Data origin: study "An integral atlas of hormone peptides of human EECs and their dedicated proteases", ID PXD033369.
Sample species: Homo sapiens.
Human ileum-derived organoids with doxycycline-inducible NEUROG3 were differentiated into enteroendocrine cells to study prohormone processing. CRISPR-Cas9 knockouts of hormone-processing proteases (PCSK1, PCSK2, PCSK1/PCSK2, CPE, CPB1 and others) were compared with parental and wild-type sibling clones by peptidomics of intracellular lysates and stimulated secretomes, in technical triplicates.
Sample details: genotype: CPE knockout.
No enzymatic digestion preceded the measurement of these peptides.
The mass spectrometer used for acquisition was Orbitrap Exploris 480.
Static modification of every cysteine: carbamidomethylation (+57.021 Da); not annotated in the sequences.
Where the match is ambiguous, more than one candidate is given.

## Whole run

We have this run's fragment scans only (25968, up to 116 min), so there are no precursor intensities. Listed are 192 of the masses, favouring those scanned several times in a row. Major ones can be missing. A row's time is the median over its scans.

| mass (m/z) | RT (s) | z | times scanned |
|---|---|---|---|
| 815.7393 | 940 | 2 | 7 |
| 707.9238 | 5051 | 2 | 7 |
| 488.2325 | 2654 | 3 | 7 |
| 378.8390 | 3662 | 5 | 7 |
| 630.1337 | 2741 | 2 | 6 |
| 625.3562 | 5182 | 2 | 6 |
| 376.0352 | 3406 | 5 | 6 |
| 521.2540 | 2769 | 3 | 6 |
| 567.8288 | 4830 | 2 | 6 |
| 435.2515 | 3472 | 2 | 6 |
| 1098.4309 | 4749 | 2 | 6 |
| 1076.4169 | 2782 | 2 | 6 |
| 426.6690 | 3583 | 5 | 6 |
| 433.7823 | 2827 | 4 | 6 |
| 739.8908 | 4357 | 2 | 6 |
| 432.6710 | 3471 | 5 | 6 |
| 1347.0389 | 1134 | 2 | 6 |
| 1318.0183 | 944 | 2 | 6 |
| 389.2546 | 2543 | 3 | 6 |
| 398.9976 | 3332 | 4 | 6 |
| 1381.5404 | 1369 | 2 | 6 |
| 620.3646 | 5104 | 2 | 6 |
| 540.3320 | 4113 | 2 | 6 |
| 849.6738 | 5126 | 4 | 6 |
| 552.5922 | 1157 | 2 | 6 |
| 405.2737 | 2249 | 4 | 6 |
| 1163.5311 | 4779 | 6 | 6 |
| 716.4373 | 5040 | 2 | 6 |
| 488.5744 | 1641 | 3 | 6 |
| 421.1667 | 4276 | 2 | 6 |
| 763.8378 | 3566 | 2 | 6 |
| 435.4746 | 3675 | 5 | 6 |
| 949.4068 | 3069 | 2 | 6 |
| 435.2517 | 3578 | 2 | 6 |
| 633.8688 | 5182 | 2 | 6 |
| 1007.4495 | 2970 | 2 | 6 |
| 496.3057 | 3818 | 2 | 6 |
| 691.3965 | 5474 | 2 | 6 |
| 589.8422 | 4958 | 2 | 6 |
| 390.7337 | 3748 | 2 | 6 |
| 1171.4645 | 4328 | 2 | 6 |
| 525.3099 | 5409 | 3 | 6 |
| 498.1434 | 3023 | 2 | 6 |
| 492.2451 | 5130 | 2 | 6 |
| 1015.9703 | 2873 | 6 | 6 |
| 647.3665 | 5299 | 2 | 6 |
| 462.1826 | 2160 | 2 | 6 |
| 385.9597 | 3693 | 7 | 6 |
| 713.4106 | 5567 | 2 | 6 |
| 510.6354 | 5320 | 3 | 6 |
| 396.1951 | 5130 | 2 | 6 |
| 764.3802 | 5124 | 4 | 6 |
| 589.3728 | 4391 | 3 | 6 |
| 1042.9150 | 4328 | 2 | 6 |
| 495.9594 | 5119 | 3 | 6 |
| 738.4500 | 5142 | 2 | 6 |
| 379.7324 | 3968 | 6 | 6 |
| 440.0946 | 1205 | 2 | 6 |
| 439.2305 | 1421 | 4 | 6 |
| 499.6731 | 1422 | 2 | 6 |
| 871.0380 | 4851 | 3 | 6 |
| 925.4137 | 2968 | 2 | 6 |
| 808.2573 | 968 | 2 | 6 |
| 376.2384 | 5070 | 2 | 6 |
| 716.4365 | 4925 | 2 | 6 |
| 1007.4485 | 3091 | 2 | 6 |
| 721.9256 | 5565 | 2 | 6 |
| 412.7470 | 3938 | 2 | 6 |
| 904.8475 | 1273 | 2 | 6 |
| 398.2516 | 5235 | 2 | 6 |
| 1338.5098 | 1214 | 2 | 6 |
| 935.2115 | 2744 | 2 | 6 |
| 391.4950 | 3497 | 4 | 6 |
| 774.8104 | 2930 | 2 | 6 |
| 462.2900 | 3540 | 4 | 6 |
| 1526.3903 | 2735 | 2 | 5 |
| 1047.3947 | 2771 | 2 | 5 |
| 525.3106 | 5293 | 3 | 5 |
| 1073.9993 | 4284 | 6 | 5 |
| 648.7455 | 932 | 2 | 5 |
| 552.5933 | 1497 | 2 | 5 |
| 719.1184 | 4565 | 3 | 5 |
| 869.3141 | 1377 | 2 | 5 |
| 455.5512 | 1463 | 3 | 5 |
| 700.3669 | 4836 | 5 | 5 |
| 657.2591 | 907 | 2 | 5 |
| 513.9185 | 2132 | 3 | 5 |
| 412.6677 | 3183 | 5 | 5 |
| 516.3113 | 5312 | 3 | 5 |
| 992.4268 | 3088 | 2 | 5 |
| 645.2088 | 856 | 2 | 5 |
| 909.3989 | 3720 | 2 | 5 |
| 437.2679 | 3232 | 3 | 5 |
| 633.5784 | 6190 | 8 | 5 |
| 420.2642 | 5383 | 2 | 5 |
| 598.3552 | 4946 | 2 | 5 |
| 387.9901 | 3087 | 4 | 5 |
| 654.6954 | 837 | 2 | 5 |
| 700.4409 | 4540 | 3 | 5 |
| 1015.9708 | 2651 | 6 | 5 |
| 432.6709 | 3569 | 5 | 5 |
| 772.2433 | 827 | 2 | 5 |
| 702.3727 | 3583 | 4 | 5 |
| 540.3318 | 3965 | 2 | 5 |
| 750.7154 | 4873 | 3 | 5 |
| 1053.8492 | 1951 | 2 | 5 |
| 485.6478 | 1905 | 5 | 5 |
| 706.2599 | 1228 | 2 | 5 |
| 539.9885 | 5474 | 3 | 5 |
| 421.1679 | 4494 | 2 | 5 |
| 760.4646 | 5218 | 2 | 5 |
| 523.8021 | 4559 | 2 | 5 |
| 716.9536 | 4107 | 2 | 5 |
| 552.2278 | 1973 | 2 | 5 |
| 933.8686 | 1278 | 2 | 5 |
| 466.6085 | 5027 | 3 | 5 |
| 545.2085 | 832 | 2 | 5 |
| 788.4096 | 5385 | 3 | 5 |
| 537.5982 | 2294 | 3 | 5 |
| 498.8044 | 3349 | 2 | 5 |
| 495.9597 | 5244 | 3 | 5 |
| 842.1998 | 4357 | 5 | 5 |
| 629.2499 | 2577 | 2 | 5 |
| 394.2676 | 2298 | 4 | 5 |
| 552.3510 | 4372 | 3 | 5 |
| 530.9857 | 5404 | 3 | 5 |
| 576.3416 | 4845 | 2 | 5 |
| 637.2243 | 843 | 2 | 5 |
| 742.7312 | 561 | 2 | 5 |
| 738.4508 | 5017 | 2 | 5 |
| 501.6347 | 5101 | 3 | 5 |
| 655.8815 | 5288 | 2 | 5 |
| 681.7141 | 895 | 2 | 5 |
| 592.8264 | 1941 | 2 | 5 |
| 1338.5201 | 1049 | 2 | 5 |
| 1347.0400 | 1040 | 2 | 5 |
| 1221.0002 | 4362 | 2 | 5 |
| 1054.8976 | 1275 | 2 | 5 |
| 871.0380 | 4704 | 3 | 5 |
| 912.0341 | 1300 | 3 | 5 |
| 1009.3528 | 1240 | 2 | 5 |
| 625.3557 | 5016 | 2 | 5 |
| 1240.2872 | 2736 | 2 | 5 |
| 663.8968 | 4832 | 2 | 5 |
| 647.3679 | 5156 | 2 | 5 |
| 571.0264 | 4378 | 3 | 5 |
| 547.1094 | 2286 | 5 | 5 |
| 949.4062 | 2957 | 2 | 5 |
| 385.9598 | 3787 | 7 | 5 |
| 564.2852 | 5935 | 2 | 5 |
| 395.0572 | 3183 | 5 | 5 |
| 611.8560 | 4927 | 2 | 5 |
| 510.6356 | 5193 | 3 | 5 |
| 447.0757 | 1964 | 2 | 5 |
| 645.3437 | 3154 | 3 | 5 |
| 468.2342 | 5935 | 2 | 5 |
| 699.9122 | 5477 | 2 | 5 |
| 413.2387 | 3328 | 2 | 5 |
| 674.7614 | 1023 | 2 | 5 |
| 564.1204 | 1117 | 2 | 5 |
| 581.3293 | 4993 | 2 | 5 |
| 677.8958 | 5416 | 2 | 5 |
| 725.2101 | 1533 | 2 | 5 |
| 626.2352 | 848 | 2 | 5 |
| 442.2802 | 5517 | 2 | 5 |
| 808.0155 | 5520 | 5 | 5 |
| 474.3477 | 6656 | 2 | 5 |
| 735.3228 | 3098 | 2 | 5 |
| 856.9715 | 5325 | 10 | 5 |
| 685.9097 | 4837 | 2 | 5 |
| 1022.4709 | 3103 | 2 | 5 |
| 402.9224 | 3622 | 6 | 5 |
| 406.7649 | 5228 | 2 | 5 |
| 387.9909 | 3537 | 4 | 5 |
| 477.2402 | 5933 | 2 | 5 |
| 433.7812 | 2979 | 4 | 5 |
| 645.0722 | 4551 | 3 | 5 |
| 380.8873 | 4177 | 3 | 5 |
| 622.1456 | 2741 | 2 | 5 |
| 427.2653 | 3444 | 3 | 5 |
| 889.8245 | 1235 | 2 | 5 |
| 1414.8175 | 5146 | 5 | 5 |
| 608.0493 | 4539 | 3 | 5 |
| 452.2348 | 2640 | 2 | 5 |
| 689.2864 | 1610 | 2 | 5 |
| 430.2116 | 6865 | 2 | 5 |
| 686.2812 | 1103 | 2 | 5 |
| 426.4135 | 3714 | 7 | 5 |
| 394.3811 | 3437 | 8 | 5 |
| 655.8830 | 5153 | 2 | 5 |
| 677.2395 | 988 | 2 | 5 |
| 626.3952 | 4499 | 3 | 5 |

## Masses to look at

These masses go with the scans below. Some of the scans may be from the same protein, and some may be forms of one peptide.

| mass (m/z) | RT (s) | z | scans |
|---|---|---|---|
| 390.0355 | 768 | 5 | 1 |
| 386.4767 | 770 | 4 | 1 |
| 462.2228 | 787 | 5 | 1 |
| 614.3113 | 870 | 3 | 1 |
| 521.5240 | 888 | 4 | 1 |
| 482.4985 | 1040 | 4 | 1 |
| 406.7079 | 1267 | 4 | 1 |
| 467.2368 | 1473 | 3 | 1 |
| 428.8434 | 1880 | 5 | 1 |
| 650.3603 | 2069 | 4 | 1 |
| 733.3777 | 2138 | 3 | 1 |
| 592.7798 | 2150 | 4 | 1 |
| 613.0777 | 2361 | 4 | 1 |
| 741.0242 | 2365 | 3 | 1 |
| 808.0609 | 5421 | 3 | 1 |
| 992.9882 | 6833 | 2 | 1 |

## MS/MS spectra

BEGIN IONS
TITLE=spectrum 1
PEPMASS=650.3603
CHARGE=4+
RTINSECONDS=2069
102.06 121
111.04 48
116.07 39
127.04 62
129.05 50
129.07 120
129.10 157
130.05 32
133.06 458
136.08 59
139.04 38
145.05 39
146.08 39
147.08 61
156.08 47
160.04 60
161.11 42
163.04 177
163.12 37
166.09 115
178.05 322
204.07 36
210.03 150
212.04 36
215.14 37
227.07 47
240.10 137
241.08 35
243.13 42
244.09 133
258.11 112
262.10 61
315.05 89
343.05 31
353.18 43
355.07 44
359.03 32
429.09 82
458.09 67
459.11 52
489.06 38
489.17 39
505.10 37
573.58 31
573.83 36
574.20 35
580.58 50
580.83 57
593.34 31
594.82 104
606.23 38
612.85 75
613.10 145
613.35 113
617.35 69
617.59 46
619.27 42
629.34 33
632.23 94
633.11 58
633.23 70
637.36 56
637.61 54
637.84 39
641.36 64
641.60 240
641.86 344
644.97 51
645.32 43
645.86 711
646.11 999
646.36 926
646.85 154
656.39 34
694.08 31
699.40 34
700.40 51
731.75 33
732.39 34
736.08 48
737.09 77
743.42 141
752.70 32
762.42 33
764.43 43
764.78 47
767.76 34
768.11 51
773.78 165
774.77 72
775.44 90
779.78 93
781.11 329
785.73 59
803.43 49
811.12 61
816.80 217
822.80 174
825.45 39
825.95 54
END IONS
Peak annotations:
m/z 646.11: p-NH3++++
m/z 646.36: p-NH3++++ M+1
m/z 645.86: p-H2O++++
m/z 133.06: y1+
m/z 781.11: y20+++
m/z 822.80: b21+++
m/z 743.42: y19+++
m/z 240.10: b2-H2O+
m/z 244.09: y2-H2O+
m/z 102.06: a1+
m/z 258.11: b2+
m/z 779.78: b20+++
m/z 262.10: y2+
m/z 825.95: b14-NH3++
m/z 700.40: y18+++
m/z 803.43: y7+
m/z 353.18: b3-H2O+
m/z 825.45: b14-H2O++
m/z 241.08: b2-NH3+
m/z 732.39: y6+
Candidate: EQLEQTKRVKANLEKAKQTLEN
Confidence: 90%
Could also be: -

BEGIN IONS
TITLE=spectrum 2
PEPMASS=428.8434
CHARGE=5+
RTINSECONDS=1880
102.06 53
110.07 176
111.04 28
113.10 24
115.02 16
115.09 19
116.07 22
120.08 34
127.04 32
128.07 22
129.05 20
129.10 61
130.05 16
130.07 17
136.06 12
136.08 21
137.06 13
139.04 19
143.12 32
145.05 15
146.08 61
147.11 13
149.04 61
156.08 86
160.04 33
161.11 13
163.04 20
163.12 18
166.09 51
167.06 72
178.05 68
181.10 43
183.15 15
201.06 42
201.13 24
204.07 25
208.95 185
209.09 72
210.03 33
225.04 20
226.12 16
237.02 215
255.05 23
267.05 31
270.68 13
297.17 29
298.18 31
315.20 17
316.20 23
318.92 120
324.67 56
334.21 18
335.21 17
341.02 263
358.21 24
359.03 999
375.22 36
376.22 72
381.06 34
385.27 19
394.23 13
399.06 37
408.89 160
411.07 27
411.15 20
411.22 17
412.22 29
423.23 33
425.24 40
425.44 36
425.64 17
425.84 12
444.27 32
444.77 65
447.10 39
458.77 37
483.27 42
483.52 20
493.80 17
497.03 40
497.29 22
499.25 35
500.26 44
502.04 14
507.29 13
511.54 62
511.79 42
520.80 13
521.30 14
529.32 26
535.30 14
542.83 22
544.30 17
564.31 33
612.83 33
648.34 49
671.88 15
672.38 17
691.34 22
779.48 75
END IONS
Peak annotations:
m/z 110.07: Imm-H
m/z 408.89: y10+++
m/z 156.08: y1+
m/z 779.48: b7+
m/z 102.06: Imm-E
m/z 511.79: y8-H2O++
m/z 425.24: p-H2O^5
m/z 458.77: b8++
m/z 425.44: p-NH3^5
m/z 612.83: y10++
m/z 564.31: y9++
m/z 335.21: y5++
m/z 672.38: b12++ M+1
m/z 425.64: p-NH3^5 M+1
m/z 671.88: b12++
m/z 183.15: a2+
m/z 535.30: b5-H2O+
m/z 270.68: y4++
m/z 425.84: p-NH3^5 M+2
Candidate: PLARDLLHPSLEEEKKKH
Confidence: 90%
Could also be: -

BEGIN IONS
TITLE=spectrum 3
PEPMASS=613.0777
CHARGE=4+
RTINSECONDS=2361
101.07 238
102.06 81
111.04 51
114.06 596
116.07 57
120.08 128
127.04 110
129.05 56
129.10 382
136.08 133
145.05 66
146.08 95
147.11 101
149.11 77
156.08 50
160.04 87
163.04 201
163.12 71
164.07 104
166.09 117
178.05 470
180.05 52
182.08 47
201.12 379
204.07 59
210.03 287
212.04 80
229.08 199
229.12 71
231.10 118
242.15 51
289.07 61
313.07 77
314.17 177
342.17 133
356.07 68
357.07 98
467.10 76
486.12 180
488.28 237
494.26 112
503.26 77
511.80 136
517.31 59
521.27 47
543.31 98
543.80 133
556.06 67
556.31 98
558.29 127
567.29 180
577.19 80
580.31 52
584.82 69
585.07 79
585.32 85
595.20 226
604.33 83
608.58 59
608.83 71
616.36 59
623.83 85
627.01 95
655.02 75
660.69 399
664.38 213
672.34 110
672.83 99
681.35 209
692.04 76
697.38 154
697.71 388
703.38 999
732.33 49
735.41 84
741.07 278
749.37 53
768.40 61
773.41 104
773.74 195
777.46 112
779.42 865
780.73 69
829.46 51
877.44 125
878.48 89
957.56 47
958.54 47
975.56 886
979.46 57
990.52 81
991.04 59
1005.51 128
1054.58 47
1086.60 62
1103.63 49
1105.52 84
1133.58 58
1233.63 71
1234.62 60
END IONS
Peak annotations:
m/z 703.38: y17+++
m/z 975.56: y8+
m/z 779.42: y19+++
m/z 114.06: b1+
m/z 660.69: y16+++
m/z 129.10: y1-H2O+
m/z 201.12: int DI-CO
m/z 741.07: y18+++
m/z 101.07: Imm-Q
m/z 488.28: y8++
m/z 664.38: y5+
m/z 229.08: b2+
m/z 314.17: a3+
m/z 543.80: y9-NH3++
m/z 342.17: b3+
m/z 136.08: Imm-Y
m/z 120.08: Imm-F
m/z 558.29: b14+++
m/z 231.10: int TE
m/z 777.46: y6+
m/z 147.11: y1+
m/z 543.31: y9-H2O++
m/z 556.31: y18++++ M+1
m/z 627.01: y15+++
m/z 585.32: y19++++ M+2
m/z 102.06: Imm-E
m/z 585.07: y19++++ M+1
m/z 503.26: int IFQN
m/z 608.83: p-NH3++++
m/z 229.12: int DI
m/z 584.82: y19++++
m/z 556.06: y18++++
m/z 1086.60: y9-NH3+
m/z 768.40: b19+++
m/z 608.58: p-H2O++++
m/z 616.36: y10++
m/z 517.31: y4+
m/z 242.15: int IQ
m/z 1103.63: y9+
m/z 957.56: y8-H2O+
m/z 1054.58: y17++
m/z 958.54: y8-NH3+
Candidate: [Acetyl]-ADIQTERAYQKQPTIFQNKK
Confidence: 99%
Could also be: -

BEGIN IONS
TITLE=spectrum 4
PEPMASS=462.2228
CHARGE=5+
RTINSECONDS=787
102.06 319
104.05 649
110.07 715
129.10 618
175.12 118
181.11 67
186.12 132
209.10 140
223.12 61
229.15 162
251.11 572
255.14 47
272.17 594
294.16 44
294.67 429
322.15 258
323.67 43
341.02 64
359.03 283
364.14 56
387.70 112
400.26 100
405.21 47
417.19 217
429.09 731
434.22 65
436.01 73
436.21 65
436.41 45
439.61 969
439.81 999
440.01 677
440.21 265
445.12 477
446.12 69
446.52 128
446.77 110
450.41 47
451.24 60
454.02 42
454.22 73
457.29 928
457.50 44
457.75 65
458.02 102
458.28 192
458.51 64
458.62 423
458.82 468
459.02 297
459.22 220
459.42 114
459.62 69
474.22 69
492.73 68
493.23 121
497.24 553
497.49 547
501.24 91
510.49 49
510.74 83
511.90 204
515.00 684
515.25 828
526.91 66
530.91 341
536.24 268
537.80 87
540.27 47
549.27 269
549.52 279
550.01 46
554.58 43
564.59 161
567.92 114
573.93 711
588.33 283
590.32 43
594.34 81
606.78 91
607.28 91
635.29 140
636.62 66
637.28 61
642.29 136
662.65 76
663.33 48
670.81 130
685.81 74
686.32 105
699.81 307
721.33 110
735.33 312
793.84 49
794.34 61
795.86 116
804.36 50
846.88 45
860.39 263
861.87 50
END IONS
Peak annotations:
m/z 439.81: y21^5 M+1
m/z 439.61: y21^5
m/z 457.29: y4+
m/z 110.07: Imm-H
m/z 573.93: b17+++
m/z 440.01: y21^5 M+2
m/z 104.05: Imm-M
m/z 272.17: y2+
m/z 251.11: b2+
m/z 458.82: p-NH3^5
m/z 294.67: y5++
m/z 458.62: p-H2O^5
m/z 530.91: b16+++
m/z 102.06: Imm-E
m/z 459.02: p-NH3^5 M+1
m/z 588.33: y5+
m/z 440.21: y21^5 M+3
m/z 860.39: b17++
m/z 322.15: b3+
m/z 511.90: b15+++
m/z 229.15: y4++
m/z 175.12: y1+
m/z 795.86: b16++
m/z 387.70: y7++
m/z 400.26: y3+
m/z 501.24: y15+++
m/z 662.65: y19+++
m/z 636.62: b19+++
m/z 436.21: y8-H2O++
m/z 223.12: a2+
m/z 255.14: y2-NH3+
m/z 294.16: a3+
m/z 323.67: b6++
Candidate: [Acetyl]-AHAPARCPSARGSGDGEMGKPR
Confidence: 99%
Could also be: -

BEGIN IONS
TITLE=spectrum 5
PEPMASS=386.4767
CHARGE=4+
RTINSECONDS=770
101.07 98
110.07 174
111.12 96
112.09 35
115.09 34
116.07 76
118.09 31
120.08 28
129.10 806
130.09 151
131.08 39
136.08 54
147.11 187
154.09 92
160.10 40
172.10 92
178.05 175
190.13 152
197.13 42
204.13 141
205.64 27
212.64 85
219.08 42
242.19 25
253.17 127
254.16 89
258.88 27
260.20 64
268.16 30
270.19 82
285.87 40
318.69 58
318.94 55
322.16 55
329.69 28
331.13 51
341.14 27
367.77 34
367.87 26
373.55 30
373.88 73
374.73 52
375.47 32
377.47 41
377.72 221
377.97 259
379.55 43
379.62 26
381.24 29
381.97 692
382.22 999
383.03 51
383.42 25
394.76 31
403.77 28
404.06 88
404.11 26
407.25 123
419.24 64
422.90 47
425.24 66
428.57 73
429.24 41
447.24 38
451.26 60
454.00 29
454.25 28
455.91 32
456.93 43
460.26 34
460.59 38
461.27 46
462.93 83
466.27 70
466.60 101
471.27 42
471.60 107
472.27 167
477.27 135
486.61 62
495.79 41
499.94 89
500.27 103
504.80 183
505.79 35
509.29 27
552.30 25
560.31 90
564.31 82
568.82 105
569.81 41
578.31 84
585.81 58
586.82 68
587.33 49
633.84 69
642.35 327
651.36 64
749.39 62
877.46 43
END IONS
Peak annotations:
m/z 382.22: p-NH3++++
m/z 129.10: y1-H2O+
m/z 381.97: p-H2O++++
m/z 642.35: b10++
m/z 147.11: y1+
m/z 504.80: y8++
m/z 110.07: Imm-H
m/z 130.09: y1-NH3+
m/z 204.13: b3++
m/z 477.27: y11+++
m/z 253.17: b2-NH3+
m/z 407.25: b3+
m/z 568.82: y9++
m/z 466.60: b11+++ M+1
m/z 101.07: Imm-Q
m/z 560.31: y9-NH3++
m/z 578.31: b9++
m/z 270.19: b2+
m/z 428.57: b10+++
m/z 466.27: b11+++
m/z 633.84: b10-NH3++
m/z 425.24: y10+++
m/z 260.20: y2+
m/z 136.08: Imm-Y
m/z 461.27: y7++
m/z 379.55: y9+++
m/z 495.79: y8-H2O++
m/z 447.24: b7++
m/z 112.09: Imm-R-NH3
m/z 268.16: b4++
m/z 403.77: y6++
m/z 242.19: y2-H2O+
Candidate: IRHQSDRYVKIK
Confidence: 99%
Could also be: -

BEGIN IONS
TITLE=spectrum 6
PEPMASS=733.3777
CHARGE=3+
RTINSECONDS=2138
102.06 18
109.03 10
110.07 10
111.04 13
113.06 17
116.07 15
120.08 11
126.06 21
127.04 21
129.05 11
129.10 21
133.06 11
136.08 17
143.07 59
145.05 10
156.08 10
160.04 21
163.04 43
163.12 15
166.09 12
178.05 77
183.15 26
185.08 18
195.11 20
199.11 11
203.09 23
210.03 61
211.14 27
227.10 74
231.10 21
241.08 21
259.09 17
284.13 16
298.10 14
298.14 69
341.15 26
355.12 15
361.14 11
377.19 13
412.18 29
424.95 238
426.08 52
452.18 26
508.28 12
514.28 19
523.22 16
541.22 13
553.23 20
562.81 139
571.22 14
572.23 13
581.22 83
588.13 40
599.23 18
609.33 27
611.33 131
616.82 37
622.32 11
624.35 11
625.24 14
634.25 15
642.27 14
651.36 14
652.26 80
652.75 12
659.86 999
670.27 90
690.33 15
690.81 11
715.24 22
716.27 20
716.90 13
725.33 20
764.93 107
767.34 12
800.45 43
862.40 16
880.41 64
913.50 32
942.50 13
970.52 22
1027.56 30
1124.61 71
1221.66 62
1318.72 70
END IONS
Peak annotations:
m/z 659.86: y12++
m/z 562.81: y10++
m/z 611.33: y11++
m/z 764.93: y14++
m/z 670.27: b7+
m/z 581.22: b6-H2O+
m/z 652.26: b7-H2O+
m/z 227.10: int PE
m/z 1124.61: y10+
m/z 1318.72: y12+
m/z 298.14: int PEA
m/z 880.41: b9+
m/z 1221.66: y11+
m/z 800.45: y15++
m/z 913.50: y17++
m/z 1027.56: y9+
m/z 211.14: int PI
m/z 183.15: int PI-CO
m/z 341.15: int EGGP
m/z 452.18: b5-H2O+
m/z 970.52: y19++
m/z 231.10: a2+
m/z 241.08: b2-H2O+
m/z 195.11: int PP
m/z 514.28: y9++
m/z 102.06: a1+
m/z 599.23: b6+
m/z 259.09: b2+
m/z 862.40: b9-H2O+
m/z 284.13: int GPE
m/z 298.10: b3-H2O+
m/z 199.11: int PE-CO
Candidate: EEGGPEAPIPPPPQPREKVSS
Confidence: 90%
Could also be: -

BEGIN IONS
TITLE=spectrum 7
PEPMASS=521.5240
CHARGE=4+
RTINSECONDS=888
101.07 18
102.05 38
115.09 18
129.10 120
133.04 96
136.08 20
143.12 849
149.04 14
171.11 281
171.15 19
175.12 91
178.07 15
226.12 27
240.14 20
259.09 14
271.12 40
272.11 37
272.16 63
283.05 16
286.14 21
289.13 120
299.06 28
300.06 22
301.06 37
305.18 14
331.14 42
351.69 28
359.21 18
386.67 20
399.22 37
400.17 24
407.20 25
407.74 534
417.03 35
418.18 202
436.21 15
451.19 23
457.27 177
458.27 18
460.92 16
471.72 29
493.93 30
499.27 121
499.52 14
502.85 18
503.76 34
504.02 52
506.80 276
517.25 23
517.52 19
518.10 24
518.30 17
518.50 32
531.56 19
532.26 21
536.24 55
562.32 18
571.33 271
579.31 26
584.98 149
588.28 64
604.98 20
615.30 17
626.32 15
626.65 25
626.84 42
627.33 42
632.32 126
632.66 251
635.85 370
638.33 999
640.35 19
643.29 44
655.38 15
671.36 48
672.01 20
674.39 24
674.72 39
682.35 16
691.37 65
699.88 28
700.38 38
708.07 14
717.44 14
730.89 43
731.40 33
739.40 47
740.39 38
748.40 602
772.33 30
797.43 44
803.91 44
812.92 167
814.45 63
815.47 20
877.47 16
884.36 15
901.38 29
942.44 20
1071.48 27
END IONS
Peak annotations:
m/z 638.33: y17+++
m/z 143.12: a2+
m/z 748.40: y14++
m/z 407.74: y8++
m/z 635.85: y12++
m/z 171.11: b2+
m/z 506.80: y10++
m/z 571.33: y11++
m/z 418.18: int CKE
m/z 457.27: y9++
m/z 812.92: y15++
m/z 584.98: y16+++
m/z 499.27: y14+++
m/z 289.13: int CK
m/z 133.04: Imm-C(cam)
m/z 175.12: y1+
m/z 691.37: y13-NH3++
m/z 588.28: b5+
m/z 272.16: y8+++
m/z 536.24: b9++
m/z 504.02: y18++++ M+1
m/z 671.36: y18+++
m/z 739.40: y14-H2O++
m/z 803.91: y15-H2O++
m/z 797.43: y8-NH3+
m/z 331.14: b3+
m/z 626.84: y12-H2O++
m/z 627.33: y12-NH3++
m/z 700.38: y7-NH3+
m/z 102.05: Imm-E
m/z 399.22: y8-NH3++
m/z 503.76: y18++++
m/z 471.72: b8++
m/z 699.88: y13++
m/z 226.12: int PQ
m/z 1071.48: b9+
m/z 407.20: b7++
m/z 400.17: int CKE-H2O
m/z 942.44: b8+
m/z 359.21: y7++
m/z 562.32: y11-H2O++
m/z 101.07: Imm-Q
m/z 259.09: int EE
m/z 305.18: y9+++
Candidate: AVCKEPQEEVVPGGGRSKR
Confidence: 99%
Could also be: -

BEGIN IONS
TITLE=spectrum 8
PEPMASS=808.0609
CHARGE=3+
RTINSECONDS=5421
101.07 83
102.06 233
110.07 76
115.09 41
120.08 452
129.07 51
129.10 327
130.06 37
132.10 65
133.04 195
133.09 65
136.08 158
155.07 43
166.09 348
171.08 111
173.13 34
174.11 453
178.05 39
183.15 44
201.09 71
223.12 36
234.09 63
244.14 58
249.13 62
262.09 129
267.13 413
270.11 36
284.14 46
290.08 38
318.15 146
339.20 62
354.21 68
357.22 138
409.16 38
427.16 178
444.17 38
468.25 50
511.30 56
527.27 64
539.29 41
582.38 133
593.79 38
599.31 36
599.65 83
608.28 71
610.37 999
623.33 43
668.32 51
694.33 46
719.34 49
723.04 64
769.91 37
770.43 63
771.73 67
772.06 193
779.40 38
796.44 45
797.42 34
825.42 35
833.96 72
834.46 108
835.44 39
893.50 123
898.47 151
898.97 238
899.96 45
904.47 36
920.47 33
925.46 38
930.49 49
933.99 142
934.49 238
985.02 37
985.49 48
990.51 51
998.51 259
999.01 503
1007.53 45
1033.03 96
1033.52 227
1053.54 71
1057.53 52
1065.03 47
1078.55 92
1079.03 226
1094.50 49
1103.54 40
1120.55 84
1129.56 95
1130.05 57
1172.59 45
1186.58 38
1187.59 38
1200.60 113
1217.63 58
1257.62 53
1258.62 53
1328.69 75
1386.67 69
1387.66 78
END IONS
Peak annotations:
m/z 610.37: b6+
m/z 999.01: b17++ M+1
m/z 120.08: Imm-F
m/z 267.13: y2+
m/z 166.09: y1+
m/z 998.51: b17++
m/z 934.49: b16++ M+1
m/z 898.97: b15++ M+1
m/z 102.06: Imm-E
m/z 133.04: Imm-C(cam)
m/z 427.16: y3+
m/z 898.47: b15++
m/z 933.99: b16++
m/z 357.22: b3+
m/z 582.38: a6+
m/z 893.50: b8+
m/z 1200.60: b10+
m/z 1120.55: b19-NH3++
m/z 101.07: Imm-Q
m/z 1328.69: b11+
m/z 1053.54: b9+
m/z 354.21: b7++
m/z 527.27: b9++
m/z 249.13: y2-H2O+
m/z 339.20: int PLQ
m/z 244.14: b2+
m/z 511.30: b5+
m/z 468.25: int PLQE
m/z 719.34: int PWCFK
m/z 539.29: int PLQEA
m/z 409.16: y3-H2O+
m/z 769.91: b13++
Candidate: SRIPGVPWCFKPLQEAECTF
Confidence: 99%
Could also be: -

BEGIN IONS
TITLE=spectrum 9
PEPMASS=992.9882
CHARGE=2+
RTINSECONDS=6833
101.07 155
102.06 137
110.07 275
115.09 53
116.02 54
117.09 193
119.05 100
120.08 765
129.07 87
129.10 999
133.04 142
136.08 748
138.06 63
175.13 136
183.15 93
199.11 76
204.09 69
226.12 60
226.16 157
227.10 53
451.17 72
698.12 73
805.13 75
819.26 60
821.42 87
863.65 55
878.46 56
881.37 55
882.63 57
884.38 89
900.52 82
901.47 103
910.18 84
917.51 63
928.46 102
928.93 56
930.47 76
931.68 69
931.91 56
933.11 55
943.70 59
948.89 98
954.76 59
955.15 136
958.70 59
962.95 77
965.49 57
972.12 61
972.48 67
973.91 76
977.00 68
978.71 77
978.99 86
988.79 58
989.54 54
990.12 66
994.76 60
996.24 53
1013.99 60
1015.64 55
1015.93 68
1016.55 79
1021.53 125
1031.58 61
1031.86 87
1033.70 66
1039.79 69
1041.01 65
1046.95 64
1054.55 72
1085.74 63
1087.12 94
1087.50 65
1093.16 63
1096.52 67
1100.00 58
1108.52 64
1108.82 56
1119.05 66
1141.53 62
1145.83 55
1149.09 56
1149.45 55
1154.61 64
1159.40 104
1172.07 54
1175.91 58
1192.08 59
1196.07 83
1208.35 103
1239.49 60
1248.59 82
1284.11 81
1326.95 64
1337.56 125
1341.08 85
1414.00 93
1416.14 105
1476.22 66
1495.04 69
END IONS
Peak annotations: -
Candidate: no peptide assigned

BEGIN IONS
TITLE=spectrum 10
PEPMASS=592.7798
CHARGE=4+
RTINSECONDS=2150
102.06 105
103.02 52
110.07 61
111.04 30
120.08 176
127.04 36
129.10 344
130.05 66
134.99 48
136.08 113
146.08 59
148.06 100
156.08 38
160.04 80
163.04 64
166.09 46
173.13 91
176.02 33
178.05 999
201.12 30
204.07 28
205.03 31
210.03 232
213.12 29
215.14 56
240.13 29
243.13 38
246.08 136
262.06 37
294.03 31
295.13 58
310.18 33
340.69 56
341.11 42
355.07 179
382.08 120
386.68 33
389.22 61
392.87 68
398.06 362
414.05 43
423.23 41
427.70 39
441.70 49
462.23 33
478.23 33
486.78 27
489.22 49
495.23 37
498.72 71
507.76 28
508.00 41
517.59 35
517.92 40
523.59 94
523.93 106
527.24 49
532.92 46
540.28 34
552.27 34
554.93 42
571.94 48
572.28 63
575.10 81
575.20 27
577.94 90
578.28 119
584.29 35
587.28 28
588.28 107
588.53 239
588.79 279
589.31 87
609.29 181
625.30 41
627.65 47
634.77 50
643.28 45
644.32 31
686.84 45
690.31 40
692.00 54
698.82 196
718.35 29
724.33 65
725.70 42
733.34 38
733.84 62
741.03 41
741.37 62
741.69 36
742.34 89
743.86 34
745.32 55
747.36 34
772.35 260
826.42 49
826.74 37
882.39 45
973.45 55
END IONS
Peak annotations:
m/z 772.35: y6+
m/z 588.53: p-NH3++++
m/z 698.82: b14++
m/z 609.29: y5+
m/z 120.08: Imm-F
m/z 136.08: Imm-Y
m/z 588.28: p-H2O++++
m/z 102.06: Imm-E
m/z 148.06: y1+
m/z 742.34: b15++
m/z 498.72: b9++
m/z 130.05: y1-H2O+
m/z 733.84: b15-H2O++ M+1
m/z 110.07: Imm-H
m/z 295.13: y2+
m/z 745.32: b7+
m/z 973.45: b19++
m/z 692.00: b20+++
m/z 634.77: b13++
m/z 441.70: b8++
m/z 627.65: y17+++
m/z 532.92: b16+++
m/z 882.39: b8+
m/z 686.84: y13++
m/z 341.11: b4+
m/z 423.23: y3+
m/z 690.31: b14-NH3++
m/z 733.34: b15-H2O++
m/z 495.23: b15+++
m/z 743.86: y14++
m/z 552.27: y4+
m/z 478.23: int YGEK
m/z 462.23: int GEKF
m/z 386.68: y6++
m/z 587.28: b17+++
Candidate: [Gln->pyro-Glu]-QGGDFTRHNGTGGKSIYGEKFE
Confidence: 99%
Could also be: -

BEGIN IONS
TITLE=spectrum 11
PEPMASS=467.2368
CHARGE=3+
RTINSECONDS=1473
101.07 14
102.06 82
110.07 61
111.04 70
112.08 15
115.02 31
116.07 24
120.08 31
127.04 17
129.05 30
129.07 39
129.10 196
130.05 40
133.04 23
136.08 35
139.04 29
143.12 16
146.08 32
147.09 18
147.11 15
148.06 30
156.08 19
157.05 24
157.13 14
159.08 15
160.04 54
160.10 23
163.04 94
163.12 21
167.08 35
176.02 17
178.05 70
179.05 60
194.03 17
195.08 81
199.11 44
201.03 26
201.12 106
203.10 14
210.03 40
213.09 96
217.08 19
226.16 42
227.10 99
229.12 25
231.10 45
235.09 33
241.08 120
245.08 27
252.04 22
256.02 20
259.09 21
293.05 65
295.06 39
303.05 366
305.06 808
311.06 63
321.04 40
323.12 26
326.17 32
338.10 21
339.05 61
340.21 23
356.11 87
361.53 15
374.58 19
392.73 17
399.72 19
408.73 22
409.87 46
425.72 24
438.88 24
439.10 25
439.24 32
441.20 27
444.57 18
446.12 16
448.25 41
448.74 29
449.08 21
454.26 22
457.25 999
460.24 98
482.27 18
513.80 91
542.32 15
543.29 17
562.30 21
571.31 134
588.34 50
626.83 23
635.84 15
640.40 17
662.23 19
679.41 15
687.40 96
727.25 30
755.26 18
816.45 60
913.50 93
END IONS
Peak annotations:
m/z 457.25: y8++
m/z 571.31: y10++
m/z 241.08: b2-H2O+
m/z 460.24: y4+
m/z 687.40: y6+
m/z 913.50: y8+
m/z 513.80: y9++
m/z 356.11: b3-H2O+
m/z 102.06: a1+
m/z 816.45: y7+
m/z 588.34: y5+
m/z 231.10: a2+
m/z 448.25: y8-H2O++
m/z 130.05: y1-H2O+
m/z 235.09: y2+
m/z 326.17: int DLP
m/z 148.06: y1+
m/z 448.74: y8-NH3++
m/z 626.83: b11++
m/z 408.73: y7++
m/z 562.30: y10-H2O++
m/z 259.09: b2+
m/z 399.72: y7-H2O++
m/z 217.08: y2-H2O+
m/z 635.84: y11++
Candidate: EEDLPEVKPKSE
Confidence: 99%
Could also be: -

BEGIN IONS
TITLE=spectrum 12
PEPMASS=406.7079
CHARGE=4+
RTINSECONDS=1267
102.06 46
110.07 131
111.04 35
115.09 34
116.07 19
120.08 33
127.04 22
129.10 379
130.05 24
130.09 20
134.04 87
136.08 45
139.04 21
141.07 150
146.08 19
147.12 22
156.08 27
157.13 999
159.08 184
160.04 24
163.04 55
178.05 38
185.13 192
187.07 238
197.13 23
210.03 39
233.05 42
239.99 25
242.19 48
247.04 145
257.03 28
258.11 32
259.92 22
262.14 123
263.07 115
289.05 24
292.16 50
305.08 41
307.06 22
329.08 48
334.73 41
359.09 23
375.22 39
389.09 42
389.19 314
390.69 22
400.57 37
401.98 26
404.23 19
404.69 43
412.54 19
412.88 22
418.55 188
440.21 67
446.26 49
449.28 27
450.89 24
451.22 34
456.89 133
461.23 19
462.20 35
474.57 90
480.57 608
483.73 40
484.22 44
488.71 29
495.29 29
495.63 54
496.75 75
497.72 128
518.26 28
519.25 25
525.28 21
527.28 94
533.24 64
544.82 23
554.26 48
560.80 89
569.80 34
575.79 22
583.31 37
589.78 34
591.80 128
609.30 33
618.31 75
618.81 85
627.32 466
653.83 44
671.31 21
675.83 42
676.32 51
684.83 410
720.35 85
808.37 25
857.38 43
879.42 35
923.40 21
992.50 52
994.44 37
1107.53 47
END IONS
Peak annotations:
m/z 157.13: a2+
m/z 480.57: y13+++
m/z 627.32: y11++
m/z 684.83: y12++
m/z 187.07: int AD
m/z 185.13: b2+
m/z 418.55: y11+++
m/z 159.08: int AD-CO
m/z 456.89: y12+++
m/z 110.07: Imm-H
m/z 591.80: y10++
m/z 262.14: y2+
m/z 527.28: y9++
m/z 134.04: y1+
m/z 720.35: y13++
m/z 618.81: y11-NH3++
m/z 618.31: y11-H2O++
m/z 676.32: y12-NH3++
m/z 292.16: y5++
m/z 446.26: y4+
m/z 242.19: int LK
m/z 102.06: Imm-E
m/z 675.83: y12-H2O++
m/z 375.22: y3+
m/z 589.78: b11++
m/z 258.11: int EQ
m/z 518.26: y14+++
Candidate: AIADAEQRGEHALKD
Confidence: 99%
Could also be: -

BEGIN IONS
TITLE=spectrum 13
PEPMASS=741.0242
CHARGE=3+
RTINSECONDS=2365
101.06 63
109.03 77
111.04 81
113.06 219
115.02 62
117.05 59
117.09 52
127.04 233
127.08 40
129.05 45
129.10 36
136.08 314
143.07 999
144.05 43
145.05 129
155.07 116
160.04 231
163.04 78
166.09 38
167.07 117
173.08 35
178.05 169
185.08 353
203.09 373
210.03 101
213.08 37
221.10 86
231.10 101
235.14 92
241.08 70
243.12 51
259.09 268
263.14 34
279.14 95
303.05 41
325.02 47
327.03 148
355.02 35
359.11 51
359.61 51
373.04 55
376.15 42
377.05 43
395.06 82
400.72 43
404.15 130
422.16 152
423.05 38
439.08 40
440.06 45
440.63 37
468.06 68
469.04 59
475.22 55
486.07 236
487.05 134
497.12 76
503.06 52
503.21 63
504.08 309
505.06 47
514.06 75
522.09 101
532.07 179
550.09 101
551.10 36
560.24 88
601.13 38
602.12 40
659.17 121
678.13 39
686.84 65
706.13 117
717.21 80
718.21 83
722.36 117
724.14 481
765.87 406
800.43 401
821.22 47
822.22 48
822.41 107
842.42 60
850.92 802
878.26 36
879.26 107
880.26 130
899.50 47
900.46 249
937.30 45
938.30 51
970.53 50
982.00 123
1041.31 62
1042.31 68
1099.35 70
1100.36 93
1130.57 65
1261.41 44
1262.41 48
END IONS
Peak annotations:
m/z 850.92: y16++
m/z 765.87: y14++
m/z 800.43: y7+
m/z 136.08: Imm-Y
m/z 259.09: b2+
m/z 900.46: y17++
m/z 422.16: b3+
m/z 404.15: b3-H2O+
m/z 982.00: y18++
m/z 722.36: y13++
m/z 822.41: y15++
m/z 231.10: a2+
m/z 560.24: b5-H2O+
m/z 241.08: b2-H2O+
m/z 1130.57: y10+
m/z 686.84: y12++
m/z 503.21: b4-H2O+
m/z 842.42: y16-NH3++
m/z 970.53: y9+
m/z 899.50: y8+
m/z 400.72: y7++
Candidate: EEYVGLSANQCAVPAKDRVD
Confidence: 99%
Could also be: -

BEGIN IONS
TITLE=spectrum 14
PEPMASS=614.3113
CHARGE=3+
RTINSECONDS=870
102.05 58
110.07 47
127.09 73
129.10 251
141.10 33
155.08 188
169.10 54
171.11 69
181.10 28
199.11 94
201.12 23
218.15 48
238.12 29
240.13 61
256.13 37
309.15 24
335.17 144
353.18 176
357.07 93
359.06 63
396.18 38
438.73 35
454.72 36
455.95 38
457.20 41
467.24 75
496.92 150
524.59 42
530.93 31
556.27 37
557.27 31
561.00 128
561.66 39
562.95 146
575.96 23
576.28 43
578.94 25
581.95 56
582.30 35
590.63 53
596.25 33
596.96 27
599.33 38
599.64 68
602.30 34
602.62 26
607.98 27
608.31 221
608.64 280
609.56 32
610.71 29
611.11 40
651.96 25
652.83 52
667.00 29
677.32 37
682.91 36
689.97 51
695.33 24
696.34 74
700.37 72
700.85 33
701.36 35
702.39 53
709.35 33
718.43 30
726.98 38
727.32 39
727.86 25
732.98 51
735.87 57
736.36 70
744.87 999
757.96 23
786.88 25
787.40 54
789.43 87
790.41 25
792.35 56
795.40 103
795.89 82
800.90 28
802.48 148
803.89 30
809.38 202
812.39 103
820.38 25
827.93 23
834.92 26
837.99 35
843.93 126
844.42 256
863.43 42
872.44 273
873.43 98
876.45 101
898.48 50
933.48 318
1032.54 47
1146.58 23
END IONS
Peak annotations:
m/z 744.87: y16++
m/z 933.48: y10+
m/z 608.64: p-NH3+++
m/z 872.44: y19++
m/z 608.31: p-H2O+++
m/z 809.38: b9+
m/z 155.08: b2+
m/z 353.18: b4+
m/z 562.95: y18+++
m/z 335.17: b4-H2O+
m/z 843.93: y18++
m/z 812.39: b18++
m/z 795.40: y17++
m/z 876.45: y9+
m/z 199.11: int PT
m/z 789.43: y8+
m/z 467.24: y10++
m/z 696.34: y15++
m/z 127.09: a2+
m/z 736.36: y16-NH3++
m/z 171.11: int PT-CO
m/z 735.87: y16-H2O++
m/z 792.35: b9-NH3+
m/z 702.39: y7+
m/z 652.83: y14++
m/z 218.15: y2+
m/z 1032.54: y11+
m/z 576.28: b7-H2O+
m/z 863.43: y19-H2O++
m/z 457.20: int PSGTN
m/z 556.27: int PSGTNV
m/z 677.32: b8-H2O+
m/z 256.13: int GPT
m/z 438.73: y9++
m/z 803.89: b18-NH3++
m/z 238.12: int GPT-H2O
m/z 181.10: int PT-H2O
m/z 834.92: y18-H2O++
m/z 786.88: y17-NH3++
m/z 695.33: b8+
m/z 201.12: y2-NH3+
m/z 1146.58: y12+
Candidate: PGPTPSGTNVGSSGRSPSKA
Confidence: 99%
Could also be: -

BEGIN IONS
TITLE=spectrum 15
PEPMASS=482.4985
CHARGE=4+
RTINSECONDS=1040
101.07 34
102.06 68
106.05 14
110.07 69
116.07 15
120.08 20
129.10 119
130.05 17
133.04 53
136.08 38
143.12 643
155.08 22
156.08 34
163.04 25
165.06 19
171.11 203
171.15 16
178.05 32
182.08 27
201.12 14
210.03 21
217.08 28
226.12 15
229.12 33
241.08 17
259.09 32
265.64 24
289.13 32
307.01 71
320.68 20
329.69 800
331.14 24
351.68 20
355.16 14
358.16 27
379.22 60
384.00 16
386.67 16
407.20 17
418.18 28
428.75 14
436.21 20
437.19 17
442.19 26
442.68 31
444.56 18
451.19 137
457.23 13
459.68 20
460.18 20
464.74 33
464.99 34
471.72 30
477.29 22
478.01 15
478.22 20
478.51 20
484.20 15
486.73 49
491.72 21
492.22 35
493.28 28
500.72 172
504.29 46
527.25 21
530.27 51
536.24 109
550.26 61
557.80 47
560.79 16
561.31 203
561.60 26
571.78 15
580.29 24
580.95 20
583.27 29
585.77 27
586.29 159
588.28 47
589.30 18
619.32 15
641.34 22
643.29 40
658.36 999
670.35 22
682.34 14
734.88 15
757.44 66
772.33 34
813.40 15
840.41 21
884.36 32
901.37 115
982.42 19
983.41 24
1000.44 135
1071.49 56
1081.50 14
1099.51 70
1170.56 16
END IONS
Relative to scan 7, the neutral mass is about 156.10 Da lighter. Recurring here: that scan's b2+, b3+, b5+, b7++, b8++, b9+ and b9++. Moved by the same mass, divided by the ion's charge: scan 7's y8++ to 329.69 (y7++ here), y9++ to 379.22 (y8++ here), y10++ to 428.75 (y9++ here), y11++ to 493.28 (y10++ here), y12++ to 557.80 (y11++ here).
Peak annotations:
m/z 658.36: y7+
m/z 329.69: y7++
m/z 143.12: a2+
m/z 171.11: b2+
m/z 561.31: y6+
m/z 586.29: y16+++
m/z 129.10: y1-H2O+
m/z 536.24: b9++
m/z 102.06: Imm-E
m/z 757.44: y8+
m/z 379.22: y8++
m/z 1071.49: b9+
m/z 133.04: Imm-C(cam)
m/z 557.80: y11++
m/z 588.28: b5+
m/z 504.29: y5+
m/z 101.07: Imm-Q
m/z 464.99: y17++++ M+1
m/z 464.74: y17++++
m/z 229.12: int EV
m/z 289.13: int CK
m/z 259.09: int EE
m/z 471.72: b8++
m/z 583.27: int PQEEV
m/z 418.18: int CKE
m/z 493.28: y10++
m/z 585.77: b10++
m/z 358.16: int EEV
m/z 331.14: b3+
m/z 155.08: int PG
m/z 670.35: y13++
m/z 641.34: y7-NH3+
m/z 320.68: y7-H2O++
m/z 241.08: int EE-H2O
m/z 407.20: b7++
m/z 1170.56: b10+
m/z 226.12: int PQ
m/z 619.32: y17+++
m/z 813.40: b7+
m/z 734.88: y14++
m/z 682.34: int PQEEVV
m/z 201.12: int EV-CO
m/z 355.16: int EPQ
m/z 428.75: y9++
m/z 457.23: int EEVV
Candidate: AVCKEPQEEVVPGGGRSK
Confidence: 99%
Could also be: -

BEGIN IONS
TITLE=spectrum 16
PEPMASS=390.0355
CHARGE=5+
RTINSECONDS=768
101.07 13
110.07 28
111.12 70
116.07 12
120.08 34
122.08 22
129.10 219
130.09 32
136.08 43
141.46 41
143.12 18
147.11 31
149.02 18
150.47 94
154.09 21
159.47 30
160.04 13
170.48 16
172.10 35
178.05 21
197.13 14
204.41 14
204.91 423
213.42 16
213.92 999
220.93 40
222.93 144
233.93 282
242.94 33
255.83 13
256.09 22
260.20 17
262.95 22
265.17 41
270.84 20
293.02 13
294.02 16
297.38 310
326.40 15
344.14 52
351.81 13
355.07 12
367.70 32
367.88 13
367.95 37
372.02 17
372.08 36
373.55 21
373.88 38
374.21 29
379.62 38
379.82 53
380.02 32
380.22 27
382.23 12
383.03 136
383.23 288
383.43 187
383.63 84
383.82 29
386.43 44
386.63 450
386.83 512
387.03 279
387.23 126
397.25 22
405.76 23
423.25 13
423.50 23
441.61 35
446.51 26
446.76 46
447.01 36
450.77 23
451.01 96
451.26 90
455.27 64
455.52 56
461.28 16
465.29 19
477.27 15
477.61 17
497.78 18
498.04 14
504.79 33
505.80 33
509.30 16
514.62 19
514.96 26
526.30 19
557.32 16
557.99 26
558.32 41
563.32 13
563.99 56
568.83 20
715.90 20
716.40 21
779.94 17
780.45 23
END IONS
Compared with scan 5, this peptide measures about 403.26 Da heavier. Shared peaks include scan 5's y1+, y2+, y7++, y8++, y9++ and y11+++. Moved by the same mass, divided by the ion's charge: scan 5's b3++ to 405.76 (b6++ here), b9++ to 779.94 (b12++ here).
Peak annotations:
m/z 386.83: p-NH3^5 M+1
m/z 386.63: p-NH3^5
m/z 387.03: p-NH3^5 M+2
m/z 129.10: b2++
m/z 387.23: p-NH3^5 M+3
m/z 563.99: y13+++
m/z 386.43: p-H2O^5
m/z 136.08: Imm-Y
m/z 120.08: Imm-F
m/z 504.79: y8++
m/z 130.09: y1-NH3+
m/z 147.11: y1+
m/z 110.07: Imm-H
m/z 514.96: y12+++
m/z 405.76: b6++
m/z 780.45: b12++ M+1
m/z 397.25: b6-NH3++
m/z 568.83: y9++
m/z 270.84: b6+++
m/z 260.20: y2+
m/z 477.61: y11+++ M+1
m/z 779.94: b12++
m/z 461.28: y7++
m/z 477.27: y11+++
m/z 101.07: Imm-Q
Candidate: KKFIRHQSDRYVKIK
Confidence: 99%
Could also be: -

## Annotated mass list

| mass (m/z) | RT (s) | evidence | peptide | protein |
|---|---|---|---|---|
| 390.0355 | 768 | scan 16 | KKFIRHQSDRYVKIK | RPL32 |
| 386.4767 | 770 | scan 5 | IRHQSDRYVKIK | RPL32 |
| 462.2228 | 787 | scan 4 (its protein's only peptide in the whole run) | [Acetyl]-AHAPARCPSARGSGDGEMGKPR | GMDS (rests on one peptide) |
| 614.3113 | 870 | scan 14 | PGPTPSGTNVGSSGRSPSKA | SEC61B |
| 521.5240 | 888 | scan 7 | AVCKEPQEEVVPGGGRSKR | TAC3 |
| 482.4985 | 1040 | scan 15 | AVCKEPQEEVVPGGGRSK | TAC3 |
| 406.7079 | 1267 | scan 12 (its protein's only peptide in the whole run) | AIADAEQRGEHALKD | KRT2 (or a close relative), a contaminant (rests on one peptide) |
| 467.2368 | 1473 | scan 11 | EEDLPEVKPKSE | CA9 |
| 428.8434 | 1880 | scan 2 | PLARDLLHPSLEEEKKKH | RPS27L |
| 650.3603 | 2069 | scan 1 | EQLEQTKRVKANLEKAKQTLEN | MYH9 |
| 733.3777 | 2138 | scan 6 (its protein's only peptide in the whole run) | EEGGPEAPIPPPPQPREKVSS | ZYX (rests on one peptide) |
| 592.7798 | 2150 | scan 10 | [Gln->pyro-Glu]-QGGDFTRHNGTGGKSIYGEKFE | PPIA |
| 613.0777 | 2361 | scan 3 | [Acetyl]-ADIQTERAYQKQPTIFQNKK | RPS11 |
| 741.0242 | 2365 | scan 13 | EEYVGLSANQCAVPAKDRVD | TFF3 |
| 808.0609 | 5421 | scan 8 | SRIPGVPWCFKPLQEAECTF | TFF3 |
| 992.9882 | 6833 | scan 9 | unlabelled | - |

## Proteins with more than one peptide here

- Scans 5 and 16: 2 peptides of Large ribosomal subunit protein eL32 (RPL32, P62910). These scans cover residues 18-32 of its 135 residues.
- Scans 7 and 15: 2 peptides of Tachykinin-3 (TAC3, Q9UHF0). These scans cover residues 21-39 of its 121 residues.
- Scans 8 and 13: 2 peptides of Trefoil factor 3 (TFF3, Q07654). These scans cover residues 22-41 and 61-80 of its 80 residues.